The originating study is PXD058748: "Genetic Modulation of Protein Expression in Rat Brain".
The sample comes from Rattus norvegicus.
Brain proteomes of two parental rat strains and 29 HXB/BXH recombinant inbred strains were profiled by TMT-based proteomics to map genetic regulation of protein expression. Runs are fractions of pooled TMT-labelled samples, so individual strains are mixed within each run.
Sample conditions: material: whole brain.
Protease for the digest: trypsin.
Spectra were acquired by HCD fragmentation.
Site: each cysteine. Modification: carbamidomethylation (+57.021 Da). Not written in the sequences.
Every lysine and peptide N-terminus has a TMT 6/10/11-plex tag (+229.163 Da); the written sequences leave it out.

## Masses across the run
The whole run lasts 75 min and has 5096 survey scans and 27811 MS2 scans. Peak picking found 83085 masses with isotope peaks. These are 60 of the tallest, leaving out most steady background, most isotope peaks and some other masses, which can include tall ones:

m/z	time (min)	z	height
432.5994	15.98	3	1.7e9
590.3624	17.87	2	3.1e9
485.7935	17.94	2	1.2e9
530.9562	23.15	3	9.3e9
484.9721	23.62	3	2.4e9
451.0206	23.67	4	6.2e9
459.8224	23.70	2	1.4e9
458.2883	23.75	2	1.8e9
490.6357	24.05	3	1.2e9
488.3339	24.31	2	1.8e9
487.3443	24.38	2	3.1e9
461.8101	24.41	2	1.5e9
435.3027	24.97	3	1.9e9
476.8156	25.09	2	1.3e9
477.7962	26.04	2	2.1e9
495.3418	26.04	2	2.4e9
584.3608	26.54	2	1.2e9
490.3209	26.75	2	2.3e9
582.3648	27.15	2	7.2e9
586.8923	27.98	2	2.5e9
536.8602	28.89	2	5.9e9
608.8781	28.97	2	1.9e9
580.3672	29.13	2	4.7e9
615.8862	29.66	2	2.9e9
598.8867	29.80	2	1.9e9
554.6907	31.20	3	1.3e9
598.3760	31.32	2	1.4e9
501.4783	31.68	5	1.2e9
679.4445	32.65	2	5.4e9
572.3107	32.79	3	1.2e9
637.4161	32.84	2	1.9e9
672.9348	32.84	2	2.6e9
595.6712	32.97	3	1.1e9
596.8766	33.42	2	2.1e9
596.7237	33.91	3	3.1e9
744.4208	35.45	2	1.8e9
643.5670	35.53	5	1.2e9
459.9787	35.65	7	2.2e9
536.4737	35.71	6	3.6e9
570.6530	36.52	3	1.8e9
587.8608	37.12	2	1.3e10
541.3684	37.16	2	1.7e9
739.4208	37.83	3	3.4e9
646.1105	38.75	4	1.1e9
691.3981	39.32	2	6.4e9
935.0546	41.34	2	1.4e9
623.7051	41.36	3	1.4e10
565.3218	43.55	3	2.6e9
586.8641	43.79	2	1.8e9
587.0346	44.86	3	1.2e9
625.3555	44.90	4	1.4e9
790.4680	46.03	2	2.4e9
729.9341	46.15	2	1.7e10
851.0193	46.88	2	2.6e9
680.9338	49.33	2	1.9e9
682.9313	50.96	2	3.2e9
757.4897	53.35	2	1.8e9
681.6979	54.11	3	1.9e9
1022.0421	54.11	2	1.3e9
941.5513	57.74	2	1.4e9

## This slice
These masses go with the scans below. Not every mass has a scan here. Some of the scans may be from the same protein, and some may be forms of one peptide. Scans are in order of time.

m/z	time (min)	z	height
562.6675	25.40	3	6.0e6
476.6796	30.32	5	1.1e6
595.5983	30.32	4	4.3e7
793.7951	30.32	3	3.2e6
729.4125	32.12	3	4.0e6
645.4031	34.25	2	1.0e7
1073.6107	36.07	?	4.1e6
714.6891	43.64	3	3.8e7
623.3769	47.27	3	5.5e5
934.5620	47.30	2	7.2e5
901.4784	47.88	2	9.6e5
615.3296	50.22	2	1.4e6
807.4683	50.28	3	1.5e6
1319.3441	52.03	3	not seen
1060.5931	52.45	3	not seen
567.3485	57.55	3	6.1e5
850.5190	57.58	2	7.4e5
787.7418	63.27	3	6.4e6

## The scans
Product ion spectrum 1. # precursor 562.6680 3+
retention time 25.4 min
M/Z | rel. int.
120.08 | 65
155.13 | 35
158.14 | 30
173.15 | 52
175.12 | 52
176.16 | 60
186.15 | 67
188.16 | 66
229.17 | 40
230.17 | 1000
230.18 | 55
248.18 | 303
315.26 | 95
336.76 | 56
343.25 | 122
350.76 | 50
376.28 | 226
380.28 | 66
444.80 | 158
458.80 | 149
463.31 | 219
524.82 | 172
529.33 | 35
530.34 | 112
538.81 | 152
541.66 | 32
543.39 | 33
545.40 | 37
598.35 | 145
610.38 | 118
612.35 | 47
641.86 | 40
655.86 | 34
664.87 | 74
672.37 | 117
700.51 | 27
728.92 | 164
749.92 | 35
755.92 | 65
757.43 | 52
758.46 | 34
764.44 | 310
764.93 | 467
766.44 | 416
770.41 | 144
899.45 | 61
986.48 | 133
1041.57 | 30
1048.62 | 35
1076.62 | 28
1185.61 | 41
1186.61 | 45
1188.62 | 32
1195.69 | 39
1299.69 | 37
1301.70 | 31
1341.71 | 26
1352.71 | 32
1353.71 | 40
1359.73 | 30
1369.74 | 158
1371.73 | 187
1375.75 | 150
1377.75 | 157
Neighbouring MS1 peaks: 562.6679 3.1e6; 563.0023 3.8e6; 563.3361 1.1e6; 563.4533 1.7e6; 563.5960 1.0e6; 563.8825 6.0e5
Shortlist:
1) LKSECFSK, 0.99
Protein: Attractin (Atrn, Q99J86)
Marked peaks: y1 (376.28) | y2 (463.31) | y3 (610.38) | y4 (770.41) | y5 (899.45) | y6 (986.48) | y7 2+ (672.37) | b1 (343.25) | b2 (700.51) | b2 2+ (350.76) | b4 2+ (458.80) | b5 (1076.62) | b5 2+ (538.81) | b6 2+ (612.35) | b7 2+ (655.86) | a1 (315.26) | a5 (1048.62) | F immonium (120.08) | whole tag (230.17)

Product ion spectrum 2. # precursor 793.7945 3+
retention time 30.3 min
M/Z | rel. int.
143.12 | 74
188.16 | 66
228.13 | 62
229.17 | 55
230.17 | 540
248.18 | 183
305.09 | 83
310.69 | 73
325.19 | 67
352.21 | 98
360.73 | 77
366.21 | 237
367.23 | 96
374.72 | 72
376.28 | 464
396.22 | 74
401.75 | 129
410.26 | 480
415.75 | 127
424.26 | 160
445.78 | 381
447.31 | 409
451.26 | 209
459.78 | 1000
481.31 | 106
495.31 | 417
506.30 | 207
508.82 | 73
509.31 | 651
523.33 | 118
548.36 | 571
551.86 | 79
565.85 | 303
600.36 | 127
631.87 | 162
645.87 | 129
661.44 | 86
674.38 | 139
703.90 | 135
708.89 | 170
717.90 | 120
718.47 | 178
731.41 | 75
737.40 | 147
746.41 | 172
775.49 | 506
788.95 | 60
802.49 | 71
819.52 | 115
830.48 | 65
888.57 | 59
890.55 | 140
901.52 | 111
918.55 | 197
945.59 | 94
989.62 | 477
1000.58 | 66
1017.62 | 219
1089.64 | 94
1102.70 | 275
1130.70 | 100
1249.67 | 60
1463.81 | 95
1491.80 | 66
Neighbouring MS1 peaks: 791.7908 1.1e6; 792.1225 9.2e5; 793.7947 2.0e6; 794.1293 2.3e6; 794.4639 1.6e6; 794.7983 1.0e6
Shortlist:
1) HRPQVAVICGSGLGGLTAK, 0.99
Protein: Purine nucleoside phosphorylase (Pnp, P85973)
Marked peaks: y1 (376.28) | y2 (447.31) | y3 (548.36) | y4 (661.44) | y5 (718.47) | y6 (775.49) | y7 (888.57) | y8 (945.59) | y10 (1089.64) | y11 (1249.67) | y13 2+ (731.41) | b1 (367.23) | b2 (523.33) | b3 2+ (310.69) | b4 2+ (374.72) | b5 2+ (424.26) | b6 (918.55) | b6 2+ (459.78) | b7 (1017.62) | b7 2+ (509.31) | b8 (1130.70) | b8 2+ (565.85) | b9 2+ (645.87) | b10 2+ (674.38) | b11 2+ (717.90) | b12 (1491.80) | b12 2+ (746.41) | b2-NH3 (506.30) | b4-NH3 2+ (366.21) | b5-NH3 (830.48) | b5-NH3 2+ (415.75) | b6-NH3 (901.52) | b6-NH3 2+ (451.26) | b7-NH3 (1000.58) | b11-H2O 2+ (708.89) | b12-H2O 2+ (737.40) | a6 (890.55) | a7 (989.62) | a8 (1102.70) | a12 (1463.81) | int. QV (228.13) | int. CGS (305.09) | int. PQV (325.19) | int. PQVA (396.22) | whole tag (230.17)

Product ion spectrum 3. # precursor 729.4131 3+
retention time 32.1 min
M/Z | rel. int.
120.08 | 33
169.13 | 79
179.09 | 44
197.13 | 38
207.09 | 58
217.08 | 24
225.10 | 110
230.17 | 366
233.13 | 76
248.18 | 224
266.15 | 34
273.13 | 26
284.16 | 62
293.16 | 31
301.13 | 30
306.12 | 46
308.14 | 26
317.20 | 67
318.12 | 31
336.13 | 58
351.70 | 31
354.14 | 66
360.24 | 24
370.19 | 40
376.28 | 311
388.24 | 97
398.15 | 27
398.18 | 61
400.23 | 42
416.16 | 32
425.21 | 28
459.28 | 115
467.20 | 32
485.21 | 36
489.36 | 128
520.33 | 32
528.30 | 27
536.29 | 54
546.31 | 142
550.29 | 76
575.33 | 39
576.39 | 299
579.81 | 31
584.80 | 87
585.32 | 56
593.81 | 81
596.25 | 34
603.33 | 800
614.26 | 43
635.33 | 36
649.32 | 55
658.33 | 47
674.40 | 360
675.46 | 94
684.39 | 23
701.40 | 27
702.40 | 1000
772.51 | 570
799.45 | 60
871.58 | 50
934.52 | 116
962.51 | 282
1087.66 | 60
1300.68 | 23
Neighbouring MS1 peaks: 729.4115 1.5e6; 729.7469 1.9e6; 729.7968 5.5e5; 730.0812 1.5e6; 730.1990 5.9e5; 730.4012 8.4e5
Shortlist:
1) SAASGVPYHSEVPVSLK, 0.99
Protein: Spectrin beta chain (Sptbn1, A6JQC5)
Marked peaks: y1 (376.28) | y2 (489.36) | y3 (576.39) | y4 (675.46) | y5 (772.51) | y6 (871.58) | y8 (1087.66) | b1 (317.20) | b2 (388.24) | b3 (459.28) | b4 (546.31) | b5 (603.33) | b6 (702.40) | b7 (799.45) | b8 (962.51) | b9 2+ (550.29) | b10 2+ (593.81) | b11 2+ (658.33) | b4-H2O (528.30) | b5-H2O (585.32) | b6-H2O (684.39) | b10-H2O 2+ (584.80) | b11-H2O 2+ (649.32) | a2 (360.24) | a5 (575.33) | a6 (674.40) | a8 (934.52) | int. VP-CO (169.13) | int. VP (197.13) | int. HS-H2O (207.09) | int. SE (217.08) | int. HS (225.10) | int. PVS-H2O (266.15) | int. YH-CO (273.13) | int. PVS (284.16) | int. YH (301.13) | int. HSE-H2O (336.13) | int. HSE (354.14) | int. PYH (398.18) | int. PYHS (485.21) | int. PYHSE (614.26) | whole tag (230.17)

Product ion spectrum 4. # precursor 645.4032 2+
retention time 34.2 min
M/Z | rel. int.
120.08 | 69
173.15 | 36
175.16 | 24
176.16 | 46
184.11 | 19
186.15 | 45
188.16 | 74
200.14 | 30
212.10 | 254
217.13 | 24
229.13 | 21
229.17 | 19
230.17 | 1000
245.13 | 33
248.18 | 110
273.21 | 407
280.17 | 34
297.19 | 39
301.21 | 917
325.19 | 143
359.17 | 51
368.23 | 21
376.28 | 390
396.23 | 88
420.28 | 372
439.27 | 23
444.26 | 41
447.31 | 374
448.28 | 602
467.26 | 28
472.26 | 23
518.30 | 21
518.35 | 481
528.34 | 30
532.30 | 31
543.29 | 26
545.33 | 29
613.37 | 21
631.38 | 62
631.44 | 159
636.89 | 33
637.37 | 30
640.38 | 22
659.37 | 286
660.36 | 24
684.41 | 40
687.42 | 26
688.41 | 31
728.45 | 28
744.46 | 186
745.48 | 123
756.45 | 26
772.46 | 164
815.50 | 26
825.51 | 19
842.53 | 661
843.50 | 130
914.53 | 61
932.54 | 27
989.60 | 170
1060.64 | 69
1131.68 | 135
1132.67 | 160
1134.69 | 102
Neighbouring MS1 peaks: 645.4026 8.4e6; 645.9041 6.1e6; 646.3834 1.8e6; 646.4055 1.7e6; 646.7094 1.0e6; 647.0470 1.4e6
Shortlist:
1) AFPNIAAK, 0.99
Protein: Far upstream element binding protein 3 (Fubp3, G3V829)
Marked peaks: y1 (376.28) | y2 (447.31) | y3 (518.35) | y4 (631.44) | y5 (745.48) | y6 (842.53) | y7 (989.60) | b1 (301.21) | b2 (448.28) | b3 (545.33) | b4 (659.37) | b5 (772.46) | b6 (843.50) | b7 (914.53) | y5-NH3 (728.45) | y6-NH3 (825.51) | a1 (273.21) | a2 (420.28) | a4 (631.38) | a5 (744.46) | a6 (815.50) | precursor-NH3 2+ (636.89) | int. PN-CO (184.11) | int. PN (212.10) | int. FP-CO (217.13) | int. FP (245.13) | int. PNI (325.19) | int. FPN (359.17) | int. PNIA (396.23) | int. PNIAA (467.26) | int. FPNI (472.26) | F immonium (120.08) | whole tag (230.17)

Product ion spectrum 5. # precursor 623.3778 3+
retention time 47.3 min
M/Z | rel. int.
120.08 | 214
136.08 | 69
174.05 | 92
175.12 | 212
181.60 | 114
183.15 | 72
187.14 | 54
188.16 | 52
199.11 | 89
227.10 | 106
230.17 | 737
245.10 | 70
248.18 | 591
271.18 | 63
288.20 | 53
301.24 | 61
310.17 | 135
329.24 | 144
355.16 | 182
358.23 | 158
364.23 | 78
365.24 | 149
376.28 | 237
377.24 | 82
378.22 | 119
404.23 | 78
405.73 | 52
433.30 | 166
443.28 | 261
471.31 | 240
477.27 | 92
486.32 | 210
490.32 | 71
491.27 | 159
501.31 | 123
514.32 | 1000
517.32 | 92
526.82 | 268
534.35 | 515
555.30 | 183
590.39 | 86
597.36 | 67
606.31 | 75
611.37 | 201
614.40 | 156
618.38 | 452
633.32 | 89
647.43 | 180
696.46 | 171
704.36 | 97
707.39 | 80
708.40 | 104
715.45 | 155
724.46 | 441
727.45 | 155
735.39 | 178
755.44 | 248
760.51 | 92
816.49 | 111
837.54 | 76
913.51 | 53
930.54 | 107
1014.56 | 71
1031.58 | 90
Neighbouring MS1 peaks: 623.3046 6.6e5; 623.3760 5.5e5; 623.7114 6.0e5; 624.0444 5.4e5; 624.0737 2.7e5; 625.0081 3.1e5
Shortlist:
1) VNAPILTNTTLNVIR, 0.99
Protein: Syndetin (Vps50, F1LSG8)
Marked peaks: y1 (175.12) | y2 (288.20) | y4 (501.31) | y5 (614.40) | y6 (715.45) | y6 2+ (358.23) | y7 (816.49) | y8 (930.54) | y9 (1031.58) | b1 (329.24) | b2 (443.28) | b3 (514.32) | b4 (611.37) | b5 (724.46) | b6 (837.54) | y2-NH3 (271.18) | y8-NH3 (913.51) | y9-NH3 (1014.56) | a1 (301.24) | a3 (486.32) | a5 (696.46) | whole tag (230.17)

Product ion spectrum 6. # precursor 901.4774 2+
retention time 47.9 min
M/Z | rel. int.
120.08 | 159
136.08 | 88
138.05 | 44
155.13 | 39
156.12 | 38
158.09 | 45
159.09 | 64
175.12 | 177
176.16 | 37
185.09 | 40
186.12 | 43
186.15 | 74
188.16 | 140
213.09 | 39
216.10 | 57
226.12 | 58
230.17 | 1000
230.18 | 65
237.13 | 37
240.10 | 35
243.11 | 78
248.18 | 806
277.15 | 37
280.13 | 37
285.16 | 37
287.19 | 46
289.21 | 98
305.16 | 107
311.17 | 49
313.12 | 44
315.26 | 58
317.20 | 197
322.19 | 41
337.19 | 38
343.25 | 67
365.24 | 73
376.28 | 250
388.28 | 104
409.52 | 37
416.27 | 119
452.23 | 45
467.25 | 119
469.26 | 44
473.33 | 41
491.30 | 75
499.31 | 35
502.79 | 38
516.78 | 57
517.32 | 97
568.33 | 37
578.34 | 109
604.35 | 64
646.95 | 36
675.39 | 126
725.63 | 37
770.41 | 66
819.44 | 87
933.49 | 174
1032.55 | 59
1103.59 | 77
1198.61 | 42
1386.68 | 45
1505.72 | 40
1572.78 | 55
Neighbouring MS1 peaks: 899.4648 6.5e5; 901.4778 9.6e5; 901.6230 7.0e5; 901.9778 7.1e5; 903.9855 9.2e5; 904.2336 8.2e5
Shortlist:
1) SVTSSQNVAMVFFR, 0.99
Protein: Corticotropin-releasing factor-binding protein (Crhbp, P24388)
Marked peaks: y1 (175.12) | y2 (322.19) | y3 (469.26) | y4 (568.33) | y6 (770.41) | y10 (1198.61) | y12 (1386.68) | b1 (317.20) | b2 (416.27) | b3 (517.32) | b4 (604.35) | b6 (819.44) | b7 (933.49) | b8 (1032.55) | b9 (1103.59) | y1-NH3 (158.09) | y2-NH3 (305.16) | y3-NH3 (452.23) | b3-H2O (499.31) | a1 (289.21) | a2 (388.28) | int. NVA (285.16) | F immonium (120.08) | whole tag (230.17)

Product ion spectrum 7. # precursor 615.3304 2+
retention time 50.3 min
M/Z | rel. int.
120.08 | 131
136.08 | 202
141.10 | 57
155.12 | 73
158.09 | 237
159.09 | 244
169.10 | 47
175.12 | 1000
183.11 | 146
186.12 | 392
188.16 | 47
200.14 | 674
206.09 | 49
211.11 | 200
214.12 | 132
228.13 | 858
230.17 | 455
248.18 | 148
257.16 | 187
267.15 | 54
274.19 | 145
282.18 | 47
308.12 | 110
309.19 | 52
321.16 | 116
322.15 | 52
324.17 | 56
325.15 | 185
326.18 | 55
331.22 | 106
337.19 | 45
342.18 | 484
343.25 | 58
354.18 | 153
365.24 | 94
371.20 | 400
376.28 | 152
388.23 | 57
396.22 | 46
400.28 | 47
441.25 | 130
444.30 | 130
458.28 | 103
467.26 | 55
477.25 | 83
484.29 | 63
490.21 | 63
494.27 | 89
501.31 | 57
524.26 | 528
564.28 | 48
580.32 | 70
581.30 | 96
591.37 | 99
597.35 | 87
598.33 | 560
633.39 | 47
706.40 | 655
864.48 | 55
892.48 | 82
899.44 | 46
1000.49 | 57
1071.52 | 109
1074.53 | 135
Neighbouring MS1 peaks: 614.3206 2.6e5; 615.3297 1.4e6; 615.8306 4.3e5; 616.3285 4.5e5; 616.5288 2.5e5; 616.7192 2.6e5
Shortlist:
1) TLFDWYR, 0.98
Protein: FRY like transcription coactivator (Fryl, D3ZQY4)
Marked peaks: y1 (175.12) | y3 (524.26) | y6 (899.44) | b1 (331.22) | b2 (444.30) | b3 (591.37) | b4 (706.40) | b5 (892.48) | y1-NH3 (158.09) | y2-NH3 (321.16) | a5 (864.48) | F immonium (120.08) | Y immonium (136.08) | W immonium (159.09) | whole tag (230.17)

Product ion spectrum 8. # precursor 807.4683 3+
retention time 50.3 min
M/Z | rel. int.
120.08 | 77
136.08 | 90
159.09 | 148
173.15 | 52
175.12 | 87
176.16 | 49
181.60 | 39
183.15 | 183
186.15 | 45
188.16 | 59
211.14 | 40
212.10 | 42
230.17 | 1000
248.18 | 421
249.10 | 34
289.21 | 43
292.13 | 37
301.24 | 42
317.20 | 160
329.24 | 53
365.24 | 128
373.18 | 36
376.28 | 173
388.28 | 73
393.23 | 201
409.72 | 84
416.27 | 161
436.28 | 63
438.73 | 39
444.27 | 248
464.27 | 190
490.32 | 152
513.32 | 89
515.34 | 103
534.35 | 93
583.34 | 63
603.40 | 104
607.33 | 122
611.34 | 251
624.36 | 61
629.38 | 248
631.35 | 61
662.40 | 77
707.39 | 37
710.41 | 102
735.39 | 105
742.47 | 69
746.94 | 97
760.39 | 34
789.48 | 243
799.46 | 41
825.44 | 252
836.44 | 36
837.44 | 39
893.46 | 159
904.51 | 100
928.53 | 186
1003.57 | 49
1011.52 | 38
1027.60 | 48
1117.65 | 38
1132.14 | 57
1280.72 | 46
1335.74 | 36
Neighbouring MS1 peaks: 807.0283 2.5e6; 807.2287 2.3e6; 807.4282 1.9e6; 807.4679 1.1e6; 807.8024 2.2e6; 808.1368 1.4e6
Shortlist:
1) SVVNLADVIYKEQLNTR, 0.99
Protein: ADAM metallopeptidase domain 11 (Adam11, D4A6U1)
Marked peaks: y1 (175.12) | y5 (631.35) | y6 (760.39) | y7 (1117.65) | y8 (1280.72) | y10 2+ (746.94) | b1 (317.20) | b2 (416.27) | b3 (515.34) | b4 (629.38) | b5 (742.47) | b7 (928.53) | b8 (1027.60) | y3-NH3 (373.18) | a1 (289.21) | a2 (388.28) | Y immonium (136.08) | whole tag (230.17)

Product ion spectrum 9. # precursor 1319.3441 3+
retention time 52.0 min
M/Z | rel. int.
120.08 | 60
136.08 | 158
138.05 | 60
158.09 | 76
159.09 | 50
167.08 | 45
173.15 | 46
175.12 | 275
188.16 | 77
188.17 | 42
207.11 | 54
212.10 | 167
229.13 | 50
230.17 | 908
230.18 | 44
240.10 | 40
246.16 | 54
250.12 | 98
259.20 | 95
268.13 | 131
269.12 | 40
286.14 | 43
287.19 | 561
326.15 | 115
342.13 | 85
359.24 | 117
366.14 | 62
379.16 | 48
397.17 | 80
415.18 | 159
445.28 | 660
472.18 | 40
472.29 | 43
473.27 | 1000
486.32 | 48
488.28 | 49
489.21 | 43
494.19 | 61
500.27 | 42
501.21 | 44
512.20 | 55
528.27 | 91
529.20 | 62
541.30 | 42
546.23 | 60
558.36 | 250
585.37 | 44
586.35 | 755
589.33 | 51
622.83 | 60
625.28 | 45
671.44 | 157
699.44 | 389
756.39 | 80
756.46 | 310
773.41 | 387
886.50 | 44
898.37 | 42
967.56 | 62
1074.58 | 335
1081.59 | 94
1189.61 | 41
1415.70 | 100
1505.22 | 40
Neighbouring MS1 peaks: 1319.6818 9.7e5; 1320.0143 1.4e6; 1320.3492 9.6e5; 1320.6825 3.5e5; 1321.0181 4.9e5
Shortlist:
1) GWLLGPNNYYSFASQQQKPEDSTIPSTELAR, 0.99
Protein: 26S proteasome non-ATPase regulatory subunit 8 (Psmd8, F1LMQ3)
Marked peaks: y1 (175.12) | y2 (246.16) | y3 (359.24) | y4 (488.28) | y5 (589.33) | y7 (773.41) | y8 (886.50) | y10 (1074.58) | y11 (1189.61) | y13 (1415.70) | b1 (287.19) | b2 (473.27) | b3 (586.35) | b4 (699.44) | b5 (756.46) | b7 (967.56) | b8 (1081.59) | y1-NH3 (158.09) | y2-NH3 (229.13) | y7-NH3 (756.39) | a1 (259.20) | a2 (445.28) | a3 (558.36) | a4 (671.44) | int. PN (212.10) | int. PST-H2O (268.13) | int. GPN (269.12) | int. PST (286.14) | int. PNN (326.15) | int. PED (342.13) | int. PSTE (415.18) | int. QK (486.32) | int. PNNY (489.21) | int. PSTEL (528.27) | F immonium (120.08) | Y immonium (136.08) | W immonium (159.09) | whole tag (230.17)

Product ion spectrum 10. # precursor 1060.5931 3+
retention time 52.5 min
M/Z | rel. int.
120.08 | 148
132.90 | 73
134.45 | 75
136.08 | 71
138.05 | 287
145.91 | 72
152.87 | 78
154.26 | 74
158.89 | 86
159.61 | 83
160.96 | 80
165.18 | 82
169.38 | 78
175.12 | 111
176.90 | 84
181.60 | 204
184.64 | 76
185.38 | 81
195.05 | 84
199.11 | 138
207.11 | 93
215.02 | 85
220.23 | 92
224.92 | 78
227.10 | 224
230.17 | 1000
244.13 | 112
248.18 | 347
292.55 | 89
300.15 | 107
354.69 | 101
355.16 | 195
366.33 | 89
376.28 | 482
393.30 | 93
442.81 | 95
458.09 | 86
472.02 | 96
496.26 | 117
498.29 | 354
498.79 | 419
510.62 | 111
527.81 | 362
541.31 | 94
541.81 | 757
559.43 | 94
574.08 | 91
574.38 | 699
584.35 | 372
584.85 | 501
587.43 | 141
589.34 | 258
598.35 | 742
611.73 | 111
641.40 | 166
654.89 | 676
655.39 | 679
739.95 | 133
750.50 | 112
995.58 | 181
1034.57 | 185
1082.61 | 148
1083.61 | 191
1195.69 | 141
Shortlist:
1) KYMNSLLIGELAPEQPSFEPTK, 0.90
Protein: Acyl-CoA (8-3)-desaturase (Fads1, Q920R3)
Marked peaks: y1 (376.28) | y3 (574.38) | y7 (1034.57) | b1 (587.43) | b2 (750.50) | b4 (995.58) | b4 2+ (498.29) | b5 (1082.61) | b5 2+ (541.81) | b6 (1195.69) | b6 2+ (598.35) | b7 2+ (654.89) | b9 2+ (739.95) | b6-H2O 2+ (589.34) | a1 (559.43) | int. IGE (300.15) | int. PEQ (355.16) | F immonium (120.08) | Y immonium (136.08) | whole tag (230.17) | b4 2+ isotope (498.79) | b7 2+ isotope (655.39) | b5 isotope (1083.61)

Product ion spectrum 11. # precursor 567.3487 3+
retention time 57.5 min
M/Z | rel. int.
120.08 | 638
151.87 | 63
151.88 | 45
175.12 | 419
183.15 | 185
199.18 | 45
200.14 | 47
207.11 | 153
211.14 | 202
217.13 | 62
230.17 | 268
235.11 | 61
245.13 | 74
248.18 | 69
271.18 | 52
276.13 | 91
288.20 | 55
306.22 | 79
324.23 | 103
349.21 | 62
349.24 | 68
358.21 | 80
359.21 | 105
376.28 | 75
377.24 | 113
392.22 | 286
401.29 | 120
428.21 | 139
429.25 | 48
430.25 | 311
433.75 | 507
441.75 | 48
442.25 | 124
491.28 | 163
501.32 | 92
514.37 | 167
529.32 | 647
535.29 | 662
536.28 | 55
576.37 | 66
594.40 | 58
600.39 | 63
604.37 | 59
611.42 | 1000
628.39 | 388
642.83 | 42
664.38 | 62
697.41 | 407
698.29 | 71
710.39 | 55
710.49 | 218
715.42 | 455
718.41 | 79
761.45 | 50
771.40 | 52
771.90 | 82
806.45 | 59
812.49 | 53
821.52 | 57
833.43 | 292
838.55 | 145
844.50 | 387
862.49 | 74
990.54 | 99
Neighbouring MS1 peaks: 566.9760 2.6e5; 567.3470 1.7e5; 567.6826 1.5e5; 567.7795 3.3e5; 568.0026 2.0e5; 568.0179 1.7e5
Shortlist:
1) EAVVSFQVPLILR, 0.99
Protein: SID1 transmembrane family member 2 (Sidt2, D3ZEH5)
Marked peaks: y1 (175.12) | y2 (288.20) | y3 (401.29) | y4 (514.37) | y5 (611.42) | y5 2+ (306.22) | y6 (710.49) | y7 (838.55) | b1 (359.21) | b2 (430.25) | b3 (529.32) | b4 (628.39) | b5 (715.42) | b6 (862.49) | b7 (990.54) | y2-NH3 (271.18) | y5-NH3 (594.40) | y7-NH3 (821.52) | b5-H2O (697.41) | a3 (501.32) | a4 (600.39) | int. PL-CO (183.15) | int. SF-CO (207.11) | int. PL (211.14) | int. SF (235.11) | int. FQ (276.13) | int. PLI (324.23) | F immonium (120.08) | whole tag (230.17)

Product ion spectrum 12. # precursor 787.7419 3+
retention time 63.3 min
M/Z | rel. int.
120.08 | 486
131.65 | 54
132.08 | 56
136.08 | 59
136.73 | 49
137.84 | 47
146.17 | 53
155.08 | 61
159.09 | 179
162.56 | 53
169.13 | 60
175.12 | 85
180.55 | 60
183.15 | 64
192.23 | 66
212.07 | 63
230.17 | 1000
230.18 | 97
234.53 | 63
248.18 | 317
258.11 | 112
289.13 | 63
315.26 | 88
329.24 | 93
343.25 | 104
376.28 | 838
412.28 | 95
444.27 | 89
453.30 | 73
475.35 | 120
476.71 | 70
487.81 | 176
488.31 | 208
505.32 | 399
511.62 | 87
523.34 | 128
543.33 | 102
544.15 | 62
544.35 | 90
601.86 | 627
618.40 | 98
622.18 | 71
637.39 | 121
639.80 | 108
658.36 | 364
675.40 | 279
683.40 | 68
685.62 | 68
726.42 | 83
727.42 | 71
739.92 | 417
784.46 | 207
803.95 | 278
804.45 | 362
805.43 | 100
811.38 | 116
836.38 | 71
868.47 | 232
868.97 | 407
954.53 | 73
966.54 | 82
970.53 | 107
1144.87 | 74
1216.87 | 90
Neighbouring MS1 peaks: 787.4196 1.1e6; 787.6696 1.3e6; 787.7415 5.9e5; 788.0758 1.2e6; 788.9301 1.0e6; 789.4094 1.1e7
Shortlist:
1) VVDDFNNNMLWFNFK, 0.98
Protein: Adenylate cyclase type 9 (Adcy9, M0R5U4)
Marked peaks: y1 (376.28) | y2 (523.34) | y3 (637.39) | y4 (784.46) | y5 (970.53) | b1 (329.24) | b3 (543.33) | b4 (658.36) | b5 (805.43) | F immonium (120.08) | W immonium (159.09) | whole tag (230.17)

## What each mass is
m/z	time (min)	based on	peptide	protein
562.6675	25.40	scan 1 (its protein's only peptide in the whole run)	LKSECFSK	Atrn (rests on one peptide)
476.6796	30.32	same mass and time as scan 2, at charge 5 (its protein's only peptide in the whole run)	HRPQVAVICGSGLGGLTAK	Pnp (rests on one peptide)
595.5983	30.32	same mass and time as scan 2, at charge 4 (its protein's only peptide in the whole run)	HRPQVAVICGSGLGGLTAK	Pnp (rests on one peptide)
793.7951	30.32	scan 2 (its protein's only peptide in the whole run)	HRPQVAVICGSGLGGLTAK	Pnp (rests on one peptide)
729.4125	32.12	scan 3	SAASGVPYHSEVPVSLK	Sptbn1
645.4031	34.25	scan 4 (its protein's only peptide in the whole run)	AFPNIAAK	Fubp3 (rests on one peptide)
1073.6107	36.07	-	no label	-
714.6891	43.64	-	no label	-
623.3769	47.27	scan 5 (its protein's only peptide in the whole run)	VNAPILTNTTLNVIR	Vps50 (rests on one peptide)
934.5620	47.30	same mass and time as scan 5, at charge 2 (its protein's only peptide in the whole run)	VNAPILTNTTLNVIR	Vps50 (rests on one peptide)
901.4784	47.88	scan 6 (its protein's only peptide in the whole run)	SVTSSQNVAMVFFR	Crhbp (rests on one peptide)
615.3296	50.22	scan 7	TLFDWYR	Fryl
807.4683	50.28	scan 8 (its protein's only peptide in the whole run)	SVVNLADVIYKEQLNTR	Adam11 (rests on one peptide)
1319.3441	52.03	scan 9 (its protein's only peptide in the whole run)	GWLLGPNNYYSFASQQQKPEDSTIPSTELAR	Psmd8 (rests on one peptide)
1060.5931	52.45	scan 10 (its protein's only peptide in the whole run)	KYMNSLLIGELAPEQPSFEPTK	Fads1 (rests on one peptide)
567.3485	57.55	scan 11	EAVVSFQVPLILR	Sidt2
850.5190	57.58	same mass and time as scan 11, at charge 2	EAVVSFQVPLILR	Sidt2
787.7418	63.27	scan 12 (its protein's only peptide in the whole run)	VVDDFNNNMLWFNFK	Adcy9 (rests on one peptide)